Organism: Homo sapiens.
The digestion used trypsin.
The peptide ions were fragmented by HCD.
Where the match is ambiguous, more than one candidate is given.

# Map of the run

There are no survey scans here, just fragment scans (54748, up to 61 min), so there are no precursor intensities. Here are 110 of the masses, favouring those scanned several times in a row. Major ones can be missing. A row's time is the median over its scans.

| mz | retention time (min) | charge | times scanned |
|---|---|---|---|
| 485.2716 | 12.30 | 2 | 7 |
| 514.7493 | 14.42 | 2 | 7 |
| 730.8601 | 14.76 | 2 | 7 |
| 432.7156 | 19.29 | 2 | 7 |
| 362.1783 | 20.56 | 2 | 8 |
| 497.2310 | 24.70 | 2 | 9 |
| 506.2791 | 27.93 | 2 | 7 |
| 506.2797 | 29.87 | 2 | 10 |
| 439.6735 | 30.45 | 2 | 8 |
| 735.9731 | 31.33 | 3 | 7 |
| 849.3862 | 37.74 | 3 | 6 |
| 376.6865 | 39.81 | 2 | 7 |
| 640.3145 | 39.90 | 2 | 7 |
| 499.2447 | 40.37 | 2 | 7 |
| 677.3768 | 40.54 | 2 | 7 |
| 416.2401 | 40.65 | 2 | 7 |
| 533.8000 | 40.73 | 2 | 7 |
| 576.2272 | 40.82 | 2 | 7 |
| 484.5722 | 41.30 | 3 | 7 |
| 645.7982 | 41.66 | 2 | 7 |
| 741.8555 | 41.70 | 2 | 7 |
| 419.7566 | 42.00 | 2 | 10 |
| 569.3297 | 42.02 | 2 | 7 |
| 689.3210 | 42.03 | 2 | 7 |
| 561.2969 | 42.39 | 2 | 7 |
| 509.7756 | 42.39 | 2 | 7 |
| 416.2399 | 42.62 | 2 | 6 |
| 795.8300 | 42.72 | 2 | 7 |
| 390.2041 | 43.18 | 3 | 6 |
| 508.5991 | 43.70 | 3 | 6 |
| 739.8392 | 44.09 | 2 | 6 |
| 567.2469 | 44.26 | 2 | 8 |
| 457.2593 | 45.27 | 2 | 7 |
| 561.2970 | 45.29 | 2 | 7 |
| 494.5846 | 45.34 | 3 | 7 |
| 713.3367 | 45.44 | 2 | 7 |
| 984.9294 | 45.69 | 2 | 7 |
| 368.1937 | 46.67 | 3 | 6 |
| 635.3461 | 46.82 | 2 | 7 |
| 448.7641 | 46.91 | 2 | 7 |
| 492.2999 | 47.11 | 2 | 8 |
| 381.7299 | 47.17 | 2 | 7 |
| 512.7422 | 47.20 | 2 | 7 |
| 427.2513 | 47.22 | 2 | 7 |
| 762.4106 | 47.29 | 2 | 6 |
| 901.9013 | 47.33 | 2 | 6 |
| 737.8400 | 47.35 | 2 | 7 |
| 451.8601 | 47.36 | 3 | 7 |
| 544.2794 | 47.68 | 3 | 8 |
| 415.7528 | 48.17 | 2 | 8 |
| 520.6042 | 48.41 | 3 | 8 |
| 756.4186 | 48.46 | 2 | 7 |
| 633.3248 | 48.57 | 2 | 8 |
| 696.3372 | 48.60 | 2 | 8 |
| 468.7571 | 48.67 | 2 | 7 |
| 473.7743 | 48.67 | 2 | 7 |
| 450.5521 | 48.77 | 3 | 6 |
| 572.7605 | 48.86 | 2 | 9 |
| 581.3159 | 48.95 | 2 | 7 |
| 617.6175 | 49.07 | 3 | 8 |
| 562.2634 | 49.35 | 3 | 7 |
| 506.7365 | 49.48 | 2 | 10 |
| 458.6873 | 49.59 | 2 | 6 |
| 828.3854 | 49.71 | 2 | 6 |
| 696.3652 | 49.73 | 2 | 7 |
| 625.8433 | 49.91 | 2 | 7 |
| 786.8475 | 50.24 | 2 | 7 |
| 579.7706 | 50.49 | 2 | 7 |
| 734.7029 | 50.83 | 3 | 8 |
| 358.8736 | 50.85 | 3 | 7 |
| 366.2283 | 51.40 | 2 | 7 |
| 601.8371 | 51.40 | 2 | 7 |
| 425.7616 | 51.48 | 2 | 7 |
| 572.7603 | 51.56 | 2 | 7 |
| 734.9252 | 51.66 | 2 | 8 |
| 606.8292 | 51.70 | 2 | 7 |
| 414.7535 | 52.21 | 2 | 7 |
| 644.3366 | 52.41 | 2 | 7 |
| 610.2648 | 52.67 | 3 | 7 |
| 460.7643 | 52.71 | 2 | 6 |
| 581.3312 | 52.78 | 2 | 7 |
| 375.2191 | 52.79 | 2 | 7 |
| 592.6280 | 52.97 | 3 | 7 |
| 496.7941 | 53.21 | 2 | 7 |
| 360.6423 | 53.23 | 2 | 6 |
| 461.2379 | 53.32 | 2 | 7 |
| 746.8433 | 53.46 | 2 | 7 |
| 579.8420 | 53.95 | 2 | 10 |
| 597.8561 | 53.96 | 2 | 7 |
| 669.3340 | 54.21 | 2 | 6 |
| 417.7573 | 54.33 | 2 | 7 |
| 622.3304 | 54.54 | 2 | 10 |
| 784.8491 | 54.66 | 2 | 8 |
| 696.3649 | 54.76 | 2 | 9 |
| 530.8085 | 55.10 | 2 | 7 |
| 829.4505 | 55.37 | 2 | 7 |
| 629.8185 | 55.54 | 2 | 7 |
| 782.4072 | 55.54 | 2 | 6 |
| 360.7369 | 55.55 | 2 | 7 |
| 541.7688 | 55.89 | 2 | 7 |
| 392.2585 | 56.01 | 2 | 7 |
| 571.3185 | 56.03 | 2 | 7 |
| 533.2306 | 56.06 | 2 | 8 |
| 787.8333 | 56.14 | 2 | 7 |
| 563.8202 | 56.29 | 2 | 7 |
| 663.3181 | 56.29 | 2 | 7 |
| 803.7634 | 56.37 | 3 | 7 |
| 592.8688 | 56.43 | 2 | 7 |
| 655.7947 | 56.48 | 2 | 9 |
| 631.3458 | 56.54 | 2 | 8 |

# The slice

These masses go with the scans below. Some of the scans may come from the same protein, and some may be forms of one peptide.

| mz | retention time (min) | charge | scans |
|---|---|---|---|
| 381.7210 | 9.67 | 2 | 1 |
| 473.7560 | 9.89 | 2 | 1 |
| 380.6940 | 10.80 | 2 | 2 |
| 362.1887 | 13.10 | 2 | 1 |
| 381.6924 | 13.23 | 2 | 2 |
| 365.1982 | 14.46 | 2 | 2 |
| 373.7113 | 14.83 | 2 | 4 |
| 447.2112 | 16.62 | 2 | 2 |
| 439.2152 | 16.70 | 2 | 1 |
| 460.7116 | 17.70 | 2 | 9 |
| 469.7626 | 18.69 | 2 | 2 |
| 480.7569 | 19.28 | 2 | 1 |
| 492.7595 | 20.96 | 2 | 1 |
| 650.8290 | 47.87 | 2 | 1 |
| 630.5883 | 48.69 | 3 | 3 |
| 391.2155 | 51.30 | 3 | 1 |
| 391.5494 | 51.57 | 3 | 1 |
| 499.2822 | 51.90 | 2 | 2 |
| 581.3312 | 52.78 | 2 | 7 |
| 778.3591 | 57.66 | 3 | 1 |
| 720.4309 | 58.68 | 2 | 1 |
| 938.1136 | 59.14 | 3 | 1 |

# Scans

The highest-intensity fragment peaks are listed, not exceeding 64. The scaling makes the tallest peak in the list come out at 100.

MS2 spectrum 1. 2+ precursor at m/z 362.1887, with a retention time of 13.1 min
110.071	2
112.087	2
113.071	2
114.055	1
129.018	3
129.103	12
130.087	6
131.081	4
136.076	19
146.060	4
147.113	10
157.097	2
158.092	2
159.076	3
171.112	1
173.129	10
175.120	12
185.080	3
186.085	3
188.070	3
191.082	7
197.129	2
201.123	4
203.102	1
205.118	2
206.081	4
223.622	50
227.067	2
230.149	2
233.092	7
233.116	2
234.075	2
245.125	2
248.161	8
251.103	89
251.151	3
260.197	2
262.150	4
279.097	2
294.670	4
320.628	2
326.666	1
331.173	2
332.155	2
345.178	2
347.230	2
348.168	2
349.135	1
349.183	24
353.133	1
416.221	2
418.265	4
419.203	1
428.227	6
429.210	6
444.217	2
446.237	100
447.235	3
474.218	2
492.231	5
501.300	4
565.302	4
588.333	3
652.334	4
Likeliest peptide: ASM(+15.99)ASLK (90%)
Interpreted peaks:
- y1-H2O, 129.103
- y1-NH3, 130.087
- a2, 131.081
- y1, 147.113
- b2, 159.076
- y4-NH3++, 201.123
- y2, 260.197
- y6-CH4SO++, 294.670
- y6++, 326.666
- y3, 347.230
- y4, 418.265
- y5-CH4SO, 501.300
- y5, 565.302
- y6-CH4SO, 588.333
- y6, 652.334

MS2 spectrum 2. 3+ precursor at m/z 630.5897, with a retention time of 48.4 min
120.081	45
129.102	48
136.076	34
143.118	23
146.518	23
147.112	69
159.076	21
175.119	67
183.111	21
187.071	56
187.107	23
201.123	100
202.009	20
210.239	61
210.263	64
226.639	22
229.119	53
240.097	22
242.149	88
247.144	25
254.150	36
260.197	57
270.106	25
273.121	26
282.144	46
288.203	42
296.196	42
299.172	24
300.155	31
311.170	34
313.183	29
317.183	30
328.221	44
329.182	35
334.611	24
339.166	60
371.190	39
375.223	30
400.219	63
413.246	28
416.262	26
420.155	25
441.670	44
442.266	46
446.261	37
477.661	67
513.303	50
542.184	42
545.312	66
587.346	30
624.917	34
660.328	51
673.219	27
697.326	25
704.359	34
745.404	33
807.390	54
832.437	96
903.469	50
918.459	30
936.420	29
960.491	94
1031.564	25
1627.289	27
Likeliest peptide: DIEC(+57.02)M(+15.99)SSDEKSDNESK (65%)
Interpreted peaks:
- y1-H2O, 129.102
- y1, 147.112
- a2, 201.123
- b2, 229.119
- parent-NH3+++, 624.917
- y7, 807.390
- y8, 936.420

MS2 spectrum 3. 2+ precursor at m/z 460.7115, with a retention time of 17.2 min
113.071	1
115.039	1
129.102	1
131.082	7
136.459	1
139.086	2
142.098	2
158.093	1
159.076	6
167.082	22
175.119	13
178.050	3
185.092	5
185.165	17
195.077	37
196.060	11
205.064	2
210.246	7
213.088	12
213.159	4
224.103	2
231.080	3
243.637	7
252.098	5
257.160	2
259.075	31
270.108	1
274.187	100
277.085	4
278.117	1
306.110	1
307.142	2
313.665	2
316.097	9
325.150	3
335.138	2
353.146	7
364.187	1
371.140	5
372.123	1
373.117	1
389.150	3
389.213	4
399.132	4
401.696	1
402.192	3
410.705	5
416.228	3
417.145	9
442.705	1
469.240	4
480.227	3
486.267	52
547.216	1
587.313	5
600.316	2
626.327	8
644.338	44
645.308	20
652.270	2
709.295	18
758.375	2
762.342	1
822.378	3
Likeliest peptide: EM(+15.99)GTPDVR (99%)
Interpreted peaks:
- int. GT-CO, 131.082
- y1-NH3, 158.093
- int. GT, 159.076
- y1, 175.119
- int. M(+15.99)G, 205.064
- b2-CH4SO, 213.088
- y4++, 243.637
- y2-NH3, 257.160
- b2-H2O, 259.075
- b3-CH4SO, 270.108
- y2, 274.187
- b2, 277.085
- a3, 306.110
- y6-H2O++, 313.665
- b3-H2O, 316.097
- y3, 389.213
- b4-H2O, 417.145
- y4-NH3, 469.240
- y4, 486.267
- y5, 587.313
- y6-H2O, 626.327
- y6, 644.338

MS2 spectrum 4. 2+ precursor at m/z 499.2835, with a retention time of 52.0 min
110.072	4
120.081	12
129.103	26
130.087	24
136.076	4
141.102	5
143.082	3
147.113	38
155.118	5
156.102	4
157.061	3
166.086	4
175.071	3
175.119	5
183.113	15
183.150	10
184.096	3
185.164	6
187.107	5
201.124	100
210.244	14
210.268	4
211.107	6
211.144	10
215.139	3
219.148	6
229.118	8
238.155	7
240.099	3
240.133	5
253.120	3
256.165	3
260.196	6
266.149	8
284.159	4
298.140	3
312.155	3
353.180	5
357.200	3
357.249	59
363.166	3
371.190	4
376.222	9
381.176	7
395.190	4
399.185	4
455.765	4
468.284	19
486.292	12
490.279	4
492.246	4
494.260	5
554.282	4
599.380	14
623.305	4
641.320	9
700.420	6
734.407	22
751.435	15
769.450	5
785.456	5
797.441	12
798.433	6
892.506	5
Likeliest peptide: DLS(-18.01)TIEPLK (60%); alternatively DIS(-18.01)TLEPLK (20%); alternatively DLST(-18.01)IEPLK (5%)
Interpreted peaks, taking the likeliest candidate:
- y1-H2O, 129.103
- y1-NH3, 130.087
- y1, 147.113
- int. LS(-18.01)-CO, 155.118
- int. LS(-18.01), 183.113
- int. PL-CO, 183.150
- a2, 201.124
- b2-H2O, 211.107
- int. PL, 211.144
- int. TI, 215.139
- b2, 229.118
- y2, 260.196
- int. LS(-18.01)T-H2O, 266.149
- int. LS(-18.01)T, 284.159
- b3, 298.140
- y3, 357.249
- a4, 371.190
- y7-H2O++, 376.222
- b4-H2O, 381.176
- b4, 399.185
- y4-H2O, 468.284
- y4, 486.292
- parent-H2O++, 490.279
- b5-H2O, 494.260
- y5, 599.380
- b6-H2O, 623.305
- b6, 641.320
- y6, 700.420
- y7-H2O, 751.435
- y7, 769.450

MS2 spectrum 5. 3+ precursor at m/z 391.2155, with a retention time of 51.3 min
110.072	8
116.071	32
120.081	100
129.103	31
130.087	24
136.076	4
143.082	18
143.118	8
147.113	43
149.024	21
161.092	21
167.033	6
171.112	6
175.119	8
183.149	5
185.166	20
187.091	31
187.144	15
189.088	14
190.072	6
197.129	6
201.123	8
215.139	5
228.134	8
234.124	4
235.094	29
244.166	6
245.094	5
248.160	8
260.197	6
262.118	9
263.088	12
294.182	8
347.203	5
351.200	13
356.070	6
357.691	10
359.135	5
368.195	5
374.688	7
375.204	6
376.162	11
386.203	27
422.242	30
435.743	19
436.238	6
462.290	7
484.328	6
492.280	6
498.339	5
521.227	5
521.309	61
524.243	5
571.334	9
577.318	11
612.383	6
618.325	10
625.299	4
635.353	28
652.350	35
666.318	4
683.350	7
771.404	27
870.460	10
Likeliest peptide: ISTVIGPNDQK (60%)
Interpreted peaks:
- y1-H2O, 129.103
- y1-NH3, 130.087
- y1, 147.113
- y3-NH3++, 187.091
- b2, 201.123
- y7++, 386.203
- y8++, 435.743
- b6, 571.334
- y7, 771.404
- y8, 870.460
Looks chimeric with: MMVAGFK [z=2] - b2 263.088, y2 294.182, y3 351.200, y4 422.242, y5 521.309, y6 652.350

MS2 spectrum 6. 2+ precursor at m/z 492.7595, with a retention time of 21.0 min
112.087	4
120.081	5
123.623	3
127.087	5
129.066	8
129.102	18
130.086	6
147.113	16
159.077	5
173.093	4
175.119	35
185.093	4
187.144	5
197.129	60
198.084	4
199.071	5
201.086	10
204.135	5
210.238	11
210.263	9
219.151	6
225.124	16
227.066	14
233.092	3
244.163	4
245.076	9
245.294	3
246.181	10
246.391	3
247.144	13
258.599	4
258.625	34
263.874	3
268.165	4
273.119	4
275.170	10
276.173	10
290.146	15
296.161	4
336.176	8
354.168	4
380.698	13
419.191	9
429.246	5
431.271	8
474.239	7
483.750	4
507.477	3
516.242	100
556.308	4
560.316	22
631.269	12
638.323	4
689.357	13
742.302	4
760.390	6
Likeliest peptide: (-17.03)-QLAEEQKR (98%)
Interpreted peaks:
- Imm-R-NH3, 112.087
- y1, 175.119
- a2, 197.129
- b2, 225.124
- a3, 268.165
- b3, 296.161
- y5-H2O++, 336.176
- y6++, 380.698
- y3, 431.271
- parent-H2O++, 483.750
- y4, 560.316
- y5, 689.357
- y6, 760.390

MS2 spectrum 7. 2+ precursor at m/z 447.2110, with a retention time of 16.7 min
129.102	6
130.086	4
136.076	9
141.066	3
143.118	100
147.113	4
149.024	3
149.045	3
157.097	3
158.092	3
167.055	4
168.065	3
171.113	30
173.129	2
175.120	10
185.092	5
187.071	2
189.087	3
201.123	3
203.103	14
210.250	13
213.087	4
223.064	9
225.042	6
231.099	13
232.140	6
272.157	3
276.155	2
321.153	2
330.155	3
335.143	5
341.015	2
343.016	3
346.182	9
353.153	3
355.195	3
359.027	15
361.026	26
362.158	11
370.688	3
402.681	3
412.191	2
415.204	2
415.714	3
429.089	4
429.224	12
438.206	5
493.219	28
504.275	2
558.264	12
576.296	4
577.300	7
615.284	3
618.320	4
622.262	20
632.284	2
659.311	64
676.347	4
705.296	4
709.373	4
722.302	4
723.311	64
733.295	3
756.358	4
Likeliest peptide: AVTEM(+15.99)NGR (99%)
Interpreted peaks:
- a2, 143.118
- y1-NH3, 158.092
- b2, 171.113
- int. VT-CO, 173.129
- y1, 175.120
- int. VT, 201.123
- int. TE-CO, 203.103
- int. TE-H2O, 213.087
- int. TE, 231.099
- y2, 232.140
- b3, 272.157
- y3, 346.182
- y6-H2O++, 353.153
- y6++, 362.158
- y4-CH4SO, 429.224
- parent-H2O++, 438.206
- y4, 493.219
- y5-CH4SO, 558.264
- y5, 622.262
- y6-CH4SO, 659.311
- y6-H2O, 705.296
- y6, 723.311

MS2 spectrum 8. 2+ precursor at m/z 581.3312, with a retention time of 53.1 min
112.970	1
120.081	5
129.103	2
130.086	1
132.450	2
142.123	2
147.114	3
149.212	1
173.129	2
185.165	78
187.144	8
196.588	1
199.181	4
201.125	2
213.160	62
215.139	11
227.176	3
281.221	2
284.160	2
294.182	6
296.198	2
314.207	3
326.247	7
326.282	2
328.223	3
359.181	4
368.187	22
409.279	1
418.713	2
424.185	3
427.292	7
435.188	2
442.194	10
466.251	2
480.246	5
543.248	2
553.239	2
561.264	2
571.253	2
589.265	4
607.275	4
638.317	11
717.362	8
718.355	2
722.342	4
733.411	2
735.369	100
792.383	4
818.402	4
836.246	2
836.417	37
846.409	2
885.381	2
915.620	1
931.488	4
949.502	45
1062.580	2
Likeliest peptide: VIIM(+31.99)ILNGEK (35%)
Interpreted peaks:
- y1-H2O, 129.103
- y1-NH3, 130.086
- y1, 147.114
- a2, 185.165
- int. II-CO, 199.181
- b2, 213.160
- int. II, 227.176
- b3, 326.247
- y7++, 418.713
- y8-H2O++, 466.251
- y7-H2O, 818.402
- y7, 836.417
- y8-H2O, 931.488
- y8, 949.502
- y9, 1062.580

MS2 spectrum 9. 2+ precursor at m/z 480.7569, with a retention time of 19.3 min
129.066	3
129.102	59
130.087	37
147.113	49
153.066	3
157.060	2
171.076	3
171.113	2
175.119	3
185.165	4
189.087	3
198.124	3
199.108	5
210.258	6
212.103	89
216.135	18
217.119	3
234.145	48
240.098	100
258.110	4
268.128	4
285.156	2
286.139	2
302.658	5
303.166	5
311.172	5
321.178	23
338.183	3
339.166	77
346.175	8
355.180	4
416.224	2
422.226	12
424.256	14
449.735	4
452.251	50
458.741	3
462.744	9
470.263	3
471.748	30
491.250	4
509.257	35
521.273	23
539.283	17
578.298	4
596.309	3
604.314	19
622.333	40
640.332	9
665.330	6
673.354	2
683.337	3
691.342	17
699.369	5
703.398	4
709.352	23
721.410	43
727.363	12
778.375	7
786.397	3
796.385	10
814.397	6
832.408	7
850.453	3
Likeliest peptide: QE(-18.01)VISTSSK (85%)
Interpreted peaks:
- y1-H2O, 129.102
- y1-NH3, 130.087
- y1, 147.113
- int. ST-H2O, 171.076
- int. ST, 189.087
- a2, 212.103
- y2-H2O, 216.135
- y2-NH3, 217.119
- y2, 234.145
- b2, 240.098
- y3-H2O, 303.166
- a3, 311.172
- y3, 321.178
- b3, 339.166
- y4, 422.226
- a4, 424.256
- b4, 452.251
- parent-H2O++, 471.748
- y5-H2O, 491.250
- y5, 509.257
- b5-H2O, 521.273
- b5, 539.283
- b6, 640.332
- a7, 699.369
- y7-H2O, 703.398
- b7-H2O, 709.352
- y7, 721.410
- b7, 727.363
- a8, 786.397
- b8-H2O, 796.385
- b8, 814.397

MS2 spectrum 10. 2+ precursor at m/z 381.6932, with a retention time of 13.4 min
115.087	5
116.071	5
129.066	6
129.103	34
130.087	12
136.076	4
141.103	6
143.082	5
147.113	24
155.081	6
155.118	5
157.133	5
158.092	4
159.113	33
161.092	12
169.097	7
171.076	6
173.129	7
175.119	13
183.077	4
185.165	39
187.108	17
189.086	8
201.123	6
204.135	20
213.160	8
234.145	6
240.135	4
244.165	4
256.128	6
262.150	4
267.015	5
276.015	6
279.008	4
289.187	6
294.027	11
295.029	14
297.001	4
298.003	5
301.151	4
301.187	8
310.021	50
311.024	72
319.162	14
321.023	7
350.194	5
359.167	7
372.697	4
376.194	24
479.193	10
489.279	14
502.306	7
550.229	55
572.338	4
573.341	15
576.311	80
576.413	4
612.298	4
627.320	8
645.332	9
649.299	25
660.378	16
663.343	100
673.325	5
Likeliest peptide: IVAC(+57.02)DGK (90%)
Interpreted peaks:
- y1-H2O, 129.103
- y1-NH3, 130.087
- y1, 147.113
- a2, 185.165
- y2-NH3, 187.108
- y2, 204.135
- b2, 213.160
- y3-H2O, 301.151
- y3, 319.162
- y4, 479.193
- y5, 550.229
- y6, 649.299

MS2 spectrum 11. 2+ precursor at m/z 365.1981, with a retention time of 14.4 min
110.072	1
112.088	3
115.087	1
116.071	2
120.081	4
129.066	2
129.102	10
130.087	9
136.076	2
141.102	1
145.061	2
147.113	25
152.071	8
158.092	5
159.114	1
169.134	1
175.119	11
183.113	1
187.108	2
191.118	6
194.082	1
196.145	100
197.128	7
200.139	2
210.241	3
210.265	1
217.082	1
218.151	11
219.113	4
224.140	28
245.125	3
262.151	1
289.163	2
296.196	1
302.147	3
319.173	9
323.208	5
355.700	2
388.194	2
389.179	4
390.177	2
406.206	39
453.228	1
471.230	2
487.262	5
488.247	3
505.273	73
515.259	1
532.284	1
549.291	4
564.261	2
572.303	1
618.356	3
Likeliest peptide: (-17.03)-QIVSGSR (99%)
Interpreted peaks:
- Imm-R-NH3, 112.088
- y1-NH3, 158.092
- y1, 175.119
- a2, 197.128
- y2-NH3, 245.125
- y2, 262.151
- a3, 296.196
- y3-NH3, 302.147
- y3, 319.173
- y4-H2O, 388.194
- y4-NH3, 389.179
- y4, 406.206
- y5-H2O, 487.262
- y5-NH3, 488.247
- y5, 505.273
- y6, 618.356

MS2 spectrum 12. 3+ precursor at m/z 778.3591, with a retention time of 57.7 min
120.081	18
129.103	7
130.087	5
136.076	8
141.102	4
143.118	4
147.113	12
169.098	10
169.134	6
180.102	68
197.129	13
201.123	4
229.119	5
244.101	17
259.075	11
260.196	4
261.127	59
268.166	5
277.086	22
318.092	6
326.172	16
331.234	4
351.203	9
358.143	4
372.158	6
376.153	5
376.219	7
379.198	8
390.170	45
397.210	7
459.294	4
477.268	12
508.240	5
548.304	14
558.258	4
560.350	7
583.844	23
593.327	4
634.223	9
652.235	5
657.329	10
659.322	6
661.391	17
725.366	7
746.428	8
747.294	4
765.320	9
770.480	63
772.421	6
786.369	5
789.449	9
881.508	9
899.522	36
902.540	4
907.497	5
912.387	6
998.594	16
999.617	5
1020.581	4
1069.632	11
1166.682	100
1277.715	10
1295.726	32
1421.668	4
Likeliest peptide: EM(+15.99)VEM(+15.99)LFSDDSDLQLATTQK (99%)
Interpreted peaks:
- Imm-F, 120.081
- y1-H2O, 129.103
- y1-NH3, 130.087
- y1, 147.113
- y3-NH3++, 180.102
- b2-H2O, 259.075
- b2, 277.086
- int. SDD, 318.092
- b3-H2O, 358.143
- int. EM(+15.99)L-H2O, 372.158
- b3, 376.153
- y3, 376.219
- int. EM(+15.99)L, 390.170
- y4, 477.268
- y5, 548.304
- b5-H2O, 634.223
- b5, 652.235
- y12-NH3++, 659.322
- y6, 661.391
- b6, 765.320
- y7-NH3, 772.421
- y7, 789.449
- y8, 902.540
- b7, 912.387
- y13, 1421.668

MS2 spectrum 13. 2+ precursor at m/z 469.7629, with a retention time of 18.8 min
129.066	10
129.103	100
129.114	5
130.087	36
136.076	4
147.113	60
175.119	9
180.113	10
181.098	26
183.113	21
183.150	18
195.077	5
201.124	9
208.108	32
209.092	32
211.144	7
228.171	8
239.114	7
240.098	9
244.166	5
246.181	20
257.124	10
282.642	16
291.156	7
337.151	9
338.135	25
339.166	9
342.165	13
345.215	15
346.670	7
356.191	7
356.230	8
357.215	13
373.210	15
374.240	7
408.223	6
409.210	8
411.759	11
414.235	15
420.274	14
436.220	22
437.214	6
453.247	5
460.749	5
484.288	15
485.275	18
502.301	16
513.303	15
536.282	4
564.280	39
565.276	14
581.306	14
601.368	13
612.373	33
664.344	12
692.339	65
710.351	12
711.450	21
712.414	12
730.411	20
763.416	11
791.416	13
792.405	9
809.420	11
Likeliest peptide: KVAGQSGYK with an M+1 precursor (99%)
Interpreted peaks:
- y1-H2O, 129.103
- y1-NH3, 130.087
- Imm-Y, 136.076
- y1, 147.113
- b2-NH3, 211.144
- b2, 228.171
- int. AGQ, 257.124
- y5-H2O++, 282.642
- y7-H2O++, 346.670
- int. VAGQ, 356.191
- b4, 356.230
- y4-H2O, 436.220
- parent-NH3++, 460.749
- b5, 484.288
- y5-H2O, 564.280
- y7-H2O, 692.339
- y7, 710.351
- y8, 809.420

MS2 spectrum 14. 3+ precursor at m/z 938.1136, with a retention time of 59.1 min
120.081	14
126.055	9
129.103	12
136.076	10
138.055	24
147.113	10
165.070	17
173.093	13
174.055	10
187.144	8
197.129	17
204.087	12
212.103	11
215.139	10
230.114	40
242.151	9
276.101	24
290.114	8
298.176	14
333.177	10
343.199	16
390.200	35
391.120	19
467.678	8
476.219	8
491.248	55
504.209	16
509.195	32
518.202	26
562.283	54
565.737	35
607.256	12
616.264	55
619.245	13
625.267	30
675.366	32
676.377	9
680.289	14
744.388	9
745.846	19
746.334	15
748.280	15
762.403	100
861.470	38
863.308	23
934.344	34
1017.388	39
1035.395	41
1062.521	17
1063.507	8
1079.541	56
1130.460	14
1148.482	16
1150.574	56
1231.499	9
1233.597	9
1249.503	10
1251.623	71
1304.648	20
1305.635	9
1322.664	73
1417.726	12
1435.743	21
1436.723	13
Likeliest peptide: M(+15.99)QDLDEDATLTQLATAW(+31.99)VSLATGGEK (90%)
Interpreted peaks:
- y1-H2O, 129.103
- y1, 147.113
- int. AT, 173.093
- int. TL-CO, 187.144
- int. TL-H2O, 197.129
- b2-CH4SO, 212.103
- int. TL, 215.139
- int. TQ, 230.114
- int. QL, 242.151
- b2, 276.101
- int. AW(+31.99), 290.114
- y3, 333.177
- int. LTQ, 343.199
- y4, 390.200
- a4, 476.219
- y5, 491.248
- b4, 504.209
- y6, 562.283
- b5, 619.245
- y7, 675.366
- y8-H2O, 744.388
- b6, 748.280
- y8, 762.403
- y9, 861.470
- b7, 863.308
- b8, 934.344
- b9-H2O, 1017.388
- b9, 1035.395
- y10-NH3, 1062.521
- y10, 1079.541
- b10-H2O, 1130.460
- b10, 1148.482
- y11, 1150.574
- b11-H2O, 1231.499
- y12-H2O, 1233.597
- y12, 1251.623
- y13-H2O, 1304.648
- y13-NH3, 1305.635
- y13, 1322.664
- y14-H2O, 1417.726
- y14, 1435.743

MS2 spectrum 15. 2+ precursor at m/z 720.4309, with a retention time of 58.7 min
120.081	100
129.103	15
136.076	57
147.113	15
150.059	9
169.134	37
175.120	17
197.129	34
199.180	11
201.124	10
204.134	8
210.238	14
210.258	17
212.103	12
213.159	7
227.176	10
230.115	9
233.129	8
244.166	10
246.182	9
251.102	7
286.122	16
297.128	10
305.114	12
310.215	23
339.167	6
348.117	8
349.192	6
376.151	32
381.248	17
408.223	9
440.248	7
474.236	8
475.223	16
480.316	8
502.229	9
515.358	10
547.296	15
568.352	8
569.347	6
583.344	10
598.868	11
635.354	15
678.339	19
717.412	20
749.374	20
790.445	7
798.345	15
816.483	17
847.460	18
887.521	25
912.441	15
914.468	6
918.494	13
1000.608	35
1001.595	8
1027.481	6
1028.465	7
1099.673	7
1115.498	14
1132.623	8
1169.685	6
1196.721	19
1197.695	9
Likeliest peptide: SGVPVLAVSLALEGK (99%)
Interpreted peaks:
- y1-H2O, 129.103
- y1, 147.113
- y2, 204.134
- b5, 440.248
- y12++, 598.868
- y7, 717.412
- y8, 816.483
- y9, 887.521
- y10, 1000.608
- y11, 1099.673
- y12, 1196.721

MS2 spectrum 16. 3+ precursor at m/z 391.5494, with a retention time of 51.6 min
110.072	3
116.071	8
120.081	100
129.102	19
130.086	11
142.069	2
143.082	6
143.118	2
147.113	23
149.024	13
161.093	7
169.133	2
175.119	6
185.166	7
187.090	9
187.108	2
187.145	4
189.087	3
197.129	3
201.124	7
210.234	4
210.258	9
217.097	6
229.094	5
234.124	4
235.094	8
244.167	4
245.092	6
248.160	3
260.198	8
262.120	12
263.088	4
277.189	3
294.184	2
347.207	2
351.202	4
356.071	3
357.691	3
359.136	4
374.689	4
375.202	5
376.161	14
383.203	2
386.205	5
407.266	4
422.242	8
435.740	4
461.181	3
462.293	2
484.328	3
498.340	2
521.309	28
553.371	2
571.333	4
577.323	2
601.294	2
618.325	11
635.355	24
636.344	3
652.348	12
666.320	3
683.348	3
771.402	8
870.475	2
Likeliest peptide: ISTVIGPNDQK with an M+1 precursor (45%)
Interpreted peaks:
- y1-H2O, 129.102
- y1-NH3, 130.086
- y1, 147.113
- y3-NH3++, 187.090
- b2, 201.124
- y7++, 386.205
- y8++, 435.740
- y5, 601.294
- y7, 771.402
- y8, 870.475

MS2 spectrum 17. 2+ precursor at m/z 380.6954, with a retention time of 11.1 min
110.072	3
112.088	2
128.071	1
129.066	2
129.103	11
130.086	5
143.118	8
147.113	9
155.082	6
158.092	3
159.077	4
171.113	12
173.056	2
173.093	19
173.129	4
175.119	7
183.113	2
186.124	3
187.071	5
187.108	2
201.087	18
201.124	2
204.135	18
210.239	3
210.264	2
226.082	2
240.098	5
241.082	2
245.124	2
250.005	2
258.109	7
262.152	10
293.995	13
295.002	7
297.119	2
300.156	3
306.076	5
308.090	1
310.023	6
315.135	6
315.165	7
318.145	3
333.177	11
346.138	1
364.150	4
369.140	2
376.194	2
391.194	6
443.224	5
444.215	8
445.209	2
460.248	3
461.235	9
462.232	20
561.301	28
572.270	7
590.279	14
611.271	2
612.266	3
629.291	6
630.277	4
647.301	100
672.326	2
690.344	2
Likeliest peptide: LGEQEGK (99%)
Interpreted peaks:
- y1-H2O, 129.103
- y1-NH3, 130.086
- a2, 143.118
- y1, 147.113
- int. GE-CO, 159.077
- b2, 171.113
- y2-H2O, 186.124
- int. GE, 187.071
- y2-NH3, 187.108
- y2, 204.135
- int. EQ-H2O, 240.098
- int. EQ, 258.109
- b3, 300.156
- y3-H2O, 315.165
- y3, 333.177
- y4-H2O, 443.224
- y4, 461.235
- y5-H2O, 572.270
- y5, 590.279
- y6-H2O, 629.291
- y6-NH3, 630.277
- y6, 647.301

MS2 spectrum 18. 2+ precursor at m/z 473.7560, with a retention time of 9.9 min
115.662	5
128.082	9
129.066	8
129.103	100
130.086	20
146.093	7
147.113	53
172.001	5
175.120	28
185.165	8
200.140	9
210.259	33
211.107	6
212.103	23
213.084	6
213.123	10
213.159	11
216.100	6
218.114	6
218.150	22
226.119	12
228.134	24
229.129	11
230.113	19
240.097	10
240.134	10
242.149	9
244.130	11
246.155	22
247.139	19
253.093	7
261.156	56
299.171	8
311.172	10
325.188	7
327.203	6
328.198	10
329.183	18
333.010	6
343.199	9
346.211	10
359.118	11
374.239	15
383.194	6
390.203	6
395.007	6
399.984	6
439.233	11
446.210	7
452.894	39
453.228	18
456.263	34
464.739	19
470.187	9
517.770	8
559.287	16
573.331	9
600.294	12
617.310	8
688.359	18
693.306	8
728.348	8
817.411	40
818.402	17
Likeliest peptide: KEDNIQAK with an M+1 precursor (99%)
Interpreted peaks:
- y1-H2O, 129.103
- y1-NH3, 130.086
- y1, 147.113
- y2-H2O, 200.140
- y2, 218.150
- b2-H2O, 240.134
- y3-H2O, 328.198
- y3-NH3, 329.183
- y3, 346.211
- int. EDN, 359.118
- parent-NH3++, 464.739
- b4-NH3, 470.187
- y5, 573.331
- b5, 600.294
- y6, 688.359
- b6, 728.348
- y7, 817.411

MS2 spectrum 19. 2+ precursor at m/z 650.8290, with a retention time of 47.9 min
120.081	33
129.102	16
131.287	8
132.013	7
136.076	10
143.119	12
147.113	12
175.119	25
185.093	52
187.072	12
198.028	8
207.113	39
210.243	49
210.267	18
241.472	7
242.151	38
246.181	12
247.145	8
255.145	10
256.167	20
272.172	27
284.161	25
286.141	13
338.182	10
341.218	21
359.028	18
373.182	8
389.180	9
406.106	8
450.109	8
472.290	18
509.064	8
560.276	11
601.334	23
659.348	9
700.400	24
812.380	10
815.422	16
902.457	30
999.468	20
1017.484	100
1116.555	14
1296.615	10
Likeliest peptide: (+42.01)-AAVDSDVESLPR (90%)
Interpreted peaks:
- y1, 175.119
- b2, 185.093
- y2-NH3, 255.145
- a3, 256.167
- y2, 272.172
- b3, 284.161
- int. AVD, 286.141
- y4, 472.290
- y5, 601.334
- y6, 700.400
- y7, 815.422
- y8, 902.457
- y9-H2O, 999.468
- y9, 1017.484
- y10, 1116.555

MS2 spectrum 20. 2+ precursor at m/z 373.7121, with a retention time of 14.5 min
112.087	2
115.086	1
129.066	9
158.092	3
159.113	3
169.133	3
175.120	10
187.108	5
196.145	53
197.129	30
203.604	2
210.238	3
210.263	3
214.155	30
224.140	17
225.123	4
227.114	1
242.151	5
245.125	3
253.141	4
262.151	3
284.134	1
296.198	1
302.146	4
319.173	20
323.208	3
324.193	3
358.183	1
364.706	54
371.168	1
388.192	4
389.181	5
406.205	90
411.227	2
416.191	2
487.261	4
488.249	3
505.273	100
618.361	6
Compared with scan 11, the neutral mass is about 17.03 Da heavier. Shared peaks include that scan's y1, y2, y3, y4, y5 and y6.
Likeliest peptide: QIVSGSR (99%)
Interpreted peaks:
- Imm-R-NH3, 112.087
- y1-NH3, 158.092
- int. VS-CO, 159.113
- y1, 175.120
- int. VS, 187.108
- y4++, 203.604
- a2, 214.155
- b2-H2O, 224.140
- b2-NH3, 225.123
- b2, 242.151
- y2-NH3, 245.125
- y5++, 253.141
- y2, 262.151
- y3-NH3, 302.146
- y3, 319.173
- b3-H2O, 323.208
- b3-NH3, 324.193
- parent-H2O++, 364.706
- y4-H2O, 388.192
- y4-NH3, 389.181
- y4, 406.205
- b4-NH3, 411.227
- y5-H2O, 487.261
- y5-NH3, 488.249
- y5, 505.273
- y6, 618.361

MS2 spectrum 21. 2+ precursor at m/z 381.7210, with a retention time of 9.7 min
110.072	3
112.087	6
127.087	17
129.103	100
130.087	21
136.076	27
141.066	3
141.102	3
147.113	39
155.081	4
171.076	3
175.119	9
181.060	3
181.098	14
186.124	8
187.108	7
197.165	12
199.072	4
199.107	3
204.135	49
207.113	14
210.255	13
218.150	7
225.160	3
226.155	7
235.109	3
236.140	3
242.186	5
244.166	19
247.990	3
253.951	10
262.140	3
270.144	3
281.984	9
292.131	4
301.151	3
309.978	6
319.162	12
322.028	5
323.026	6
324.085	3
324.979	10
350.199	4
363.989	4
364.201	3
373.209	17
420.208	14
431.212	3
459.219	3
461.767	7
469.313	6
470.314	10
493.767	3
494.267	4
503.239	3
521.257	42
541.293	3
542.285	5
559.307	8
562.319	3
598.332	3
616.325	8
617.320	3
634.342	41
Likeliest peptide: KLTTDGK (99%)
Interpreted peaks:
- y1-H2O, 129.103
- y1-NH3, 130.087
- y1, 147.113
- y2-H2O, 186.124
- y2-NH3, 187.108
- y2, 204.135
- b2-NH3, 225.160
- b2, 242.186
- y3-H2O, 301.151
- y3, 319.162
- parent-NH3++, 373.209
- y4, 420.208
- int. LTTD, 431.212
- y5, 521.257
- b5-H2O, 541.293
- b5-NH3, 542.285
- b5, 559.307
- b6, 616.325
- y6-NH3, 617.320
- y6, 634.342

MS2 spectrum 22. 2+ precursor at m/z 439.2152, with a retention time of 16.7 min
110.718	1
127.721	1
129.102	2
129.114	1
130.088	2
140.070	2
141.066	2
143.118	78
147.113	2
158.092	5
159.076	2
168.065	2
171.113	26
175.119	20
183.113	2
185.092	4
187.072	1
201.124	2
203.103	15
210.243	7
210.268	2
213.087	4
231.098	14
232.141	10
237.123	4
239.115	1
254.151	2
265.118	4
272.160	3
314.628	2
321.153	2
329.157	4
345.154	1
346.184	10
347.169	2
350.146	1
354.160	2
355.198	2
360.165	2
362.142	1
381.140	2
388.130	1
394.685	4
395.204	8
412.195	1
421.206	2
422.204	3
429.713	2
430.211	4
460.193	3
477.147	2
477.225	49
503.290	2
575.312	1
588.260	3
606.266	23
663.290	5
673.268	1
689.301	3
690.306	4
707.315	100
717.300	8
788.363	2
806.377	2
Relative to scan 7, this peptide measures about 15.99 Da lighter. The peaks in common include that scan's b2, b3, y1, y2 and y3. Shifted by that mass, divided by the ion's charge: scan 7's y4 to 477.225, y5 to 606.266, y6 to 707.315, y6++ to 354.160.
Likeliest peptide: AVTEMNGR (99%)
Interpreted peaks:
- Imm-R, 129.114
- a2, 143.118
- y1-NH3, 158.092
- b2, 171.113
- y1, 175.119
- int. VT-H2O, 183.113
- int. VT, 201.124
- int. TE-CO, 203.103
- int. TE-H2O, 213.087
- int. TE, 231.098
- y2, 232.141
- y4++, 239.115
- b3-H2O, 254.151
- b3, 272.160
- y3-NH3, 329.157
- y6-H2O++, 345.154
- y3, 346.184
- y6++, 354.160
- parent-H2O++, 430.211
- y4-NH3, 460.193
- y4, 477.225
- y5-H2O, 588.260
- y5, 606.266
- y6-H2O, 689.301
- y6, 707.315
- y7, 806.377

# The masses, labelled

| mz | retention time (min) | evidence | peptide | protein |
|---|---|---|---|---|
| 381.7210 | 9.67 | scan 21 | KLTTDGK | LARP7 |
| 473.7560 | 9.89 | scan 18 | KEDNIQAK with an M+1 precursor | LARP7 |
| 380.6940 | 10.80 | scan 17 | LGEQEGK | KPNA6 |
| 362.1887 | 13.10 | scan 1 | ASM(+15.99)ASLK | LARP7 |
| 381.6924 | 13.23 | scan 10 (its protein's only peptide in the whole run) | IVAC(+57.02)DGK | GTF2A2 (rests on one peptide) |
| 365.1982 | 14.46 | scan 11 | (-17.03)-QIVSGSR | RACK1 (or a close relative) |
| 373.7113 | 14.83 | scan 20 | QIVSGSR | RACK1 (or a close relative) |
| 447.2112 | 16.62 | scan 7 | AVTEM(+15.99)NGR | PABPC1 (or a close relative) |
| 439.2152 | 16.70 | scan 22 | AVTEMNGR | PABPC1 (or a close relative) |
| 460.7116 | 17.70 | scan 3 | EM(+15.99)GTPDVR | RPL31 |
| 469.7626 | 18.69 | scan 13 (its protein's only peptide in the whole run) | KVAGQSGYK with an M+1 precursor | VIT (rests on one peptide) |
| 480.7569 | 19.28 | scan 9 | QE(-18.01)VISTSSK | RACK1 |
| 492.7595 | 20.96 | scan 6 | (-17.03)-QLAEEQKR | GADD45GIP1 |
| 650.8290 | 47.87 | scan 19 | (+42.01)-AAVDSDVESLPR | TUT1 |
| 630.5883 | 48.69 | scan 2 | DIEC(+57.02)M(+15.99)SSDEKSDNESK (uncertain) | STRBP, if the peptide is right |
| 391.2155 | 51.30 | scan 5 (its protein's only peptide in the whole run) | ISTVIGPNDQK (uncertain) | ALMS1, if the peptide is right (rests on one peptide) |
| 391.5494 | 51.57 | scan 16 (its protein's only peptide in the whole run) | ISTVIGPNDQK with an M+1 precursor (only a guess) | ALMS1, if the peptide is right (rests on one peptide) |
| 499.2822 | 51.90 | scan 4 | DLS(-18.01)TIEPLK (site uncertain) | ANP32A (or a close relative) |
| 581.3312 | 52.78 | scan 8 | VIIM(+31.99)ILNGEK (only a guess) | COPB1, if the peptide is right |
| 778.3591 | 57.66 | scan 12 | EM(+15.99)VEM(+15.99)LFSDDSDLQLATTQK | KPNA6 |
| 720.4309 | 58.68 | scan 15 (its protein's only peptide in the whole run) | SGVPVLAVSLALEGK | PDCD4 (rests on one peptide) |
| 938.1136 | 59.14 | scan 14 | M(+15.99)QDLDEDATLTQLATAW(+31.99)VSLATGGEK | COPE |

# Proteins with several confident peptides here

- Scans 1, 18 and 21: 3 peptides of La-related protein 7 (LARP7, Q4G0J3). These scans cover residues 82-88, 230-237 and 397-403 of its 582 residues.
- Scans 9, 11 and 20: 2 peptides of Small ribosomal subunit protein RACK1 (RACK1, P63244). These scans cover residues 119-125 and 272-280 of its 317 residues. 1 of the peptides could also come from a close relative.
- Scans 12 and 17: 2 peptides of Importin subunit alpha-7 (KPNA6, O60684). These scans cover residues 84-103 and 451-457 of its 536 residues.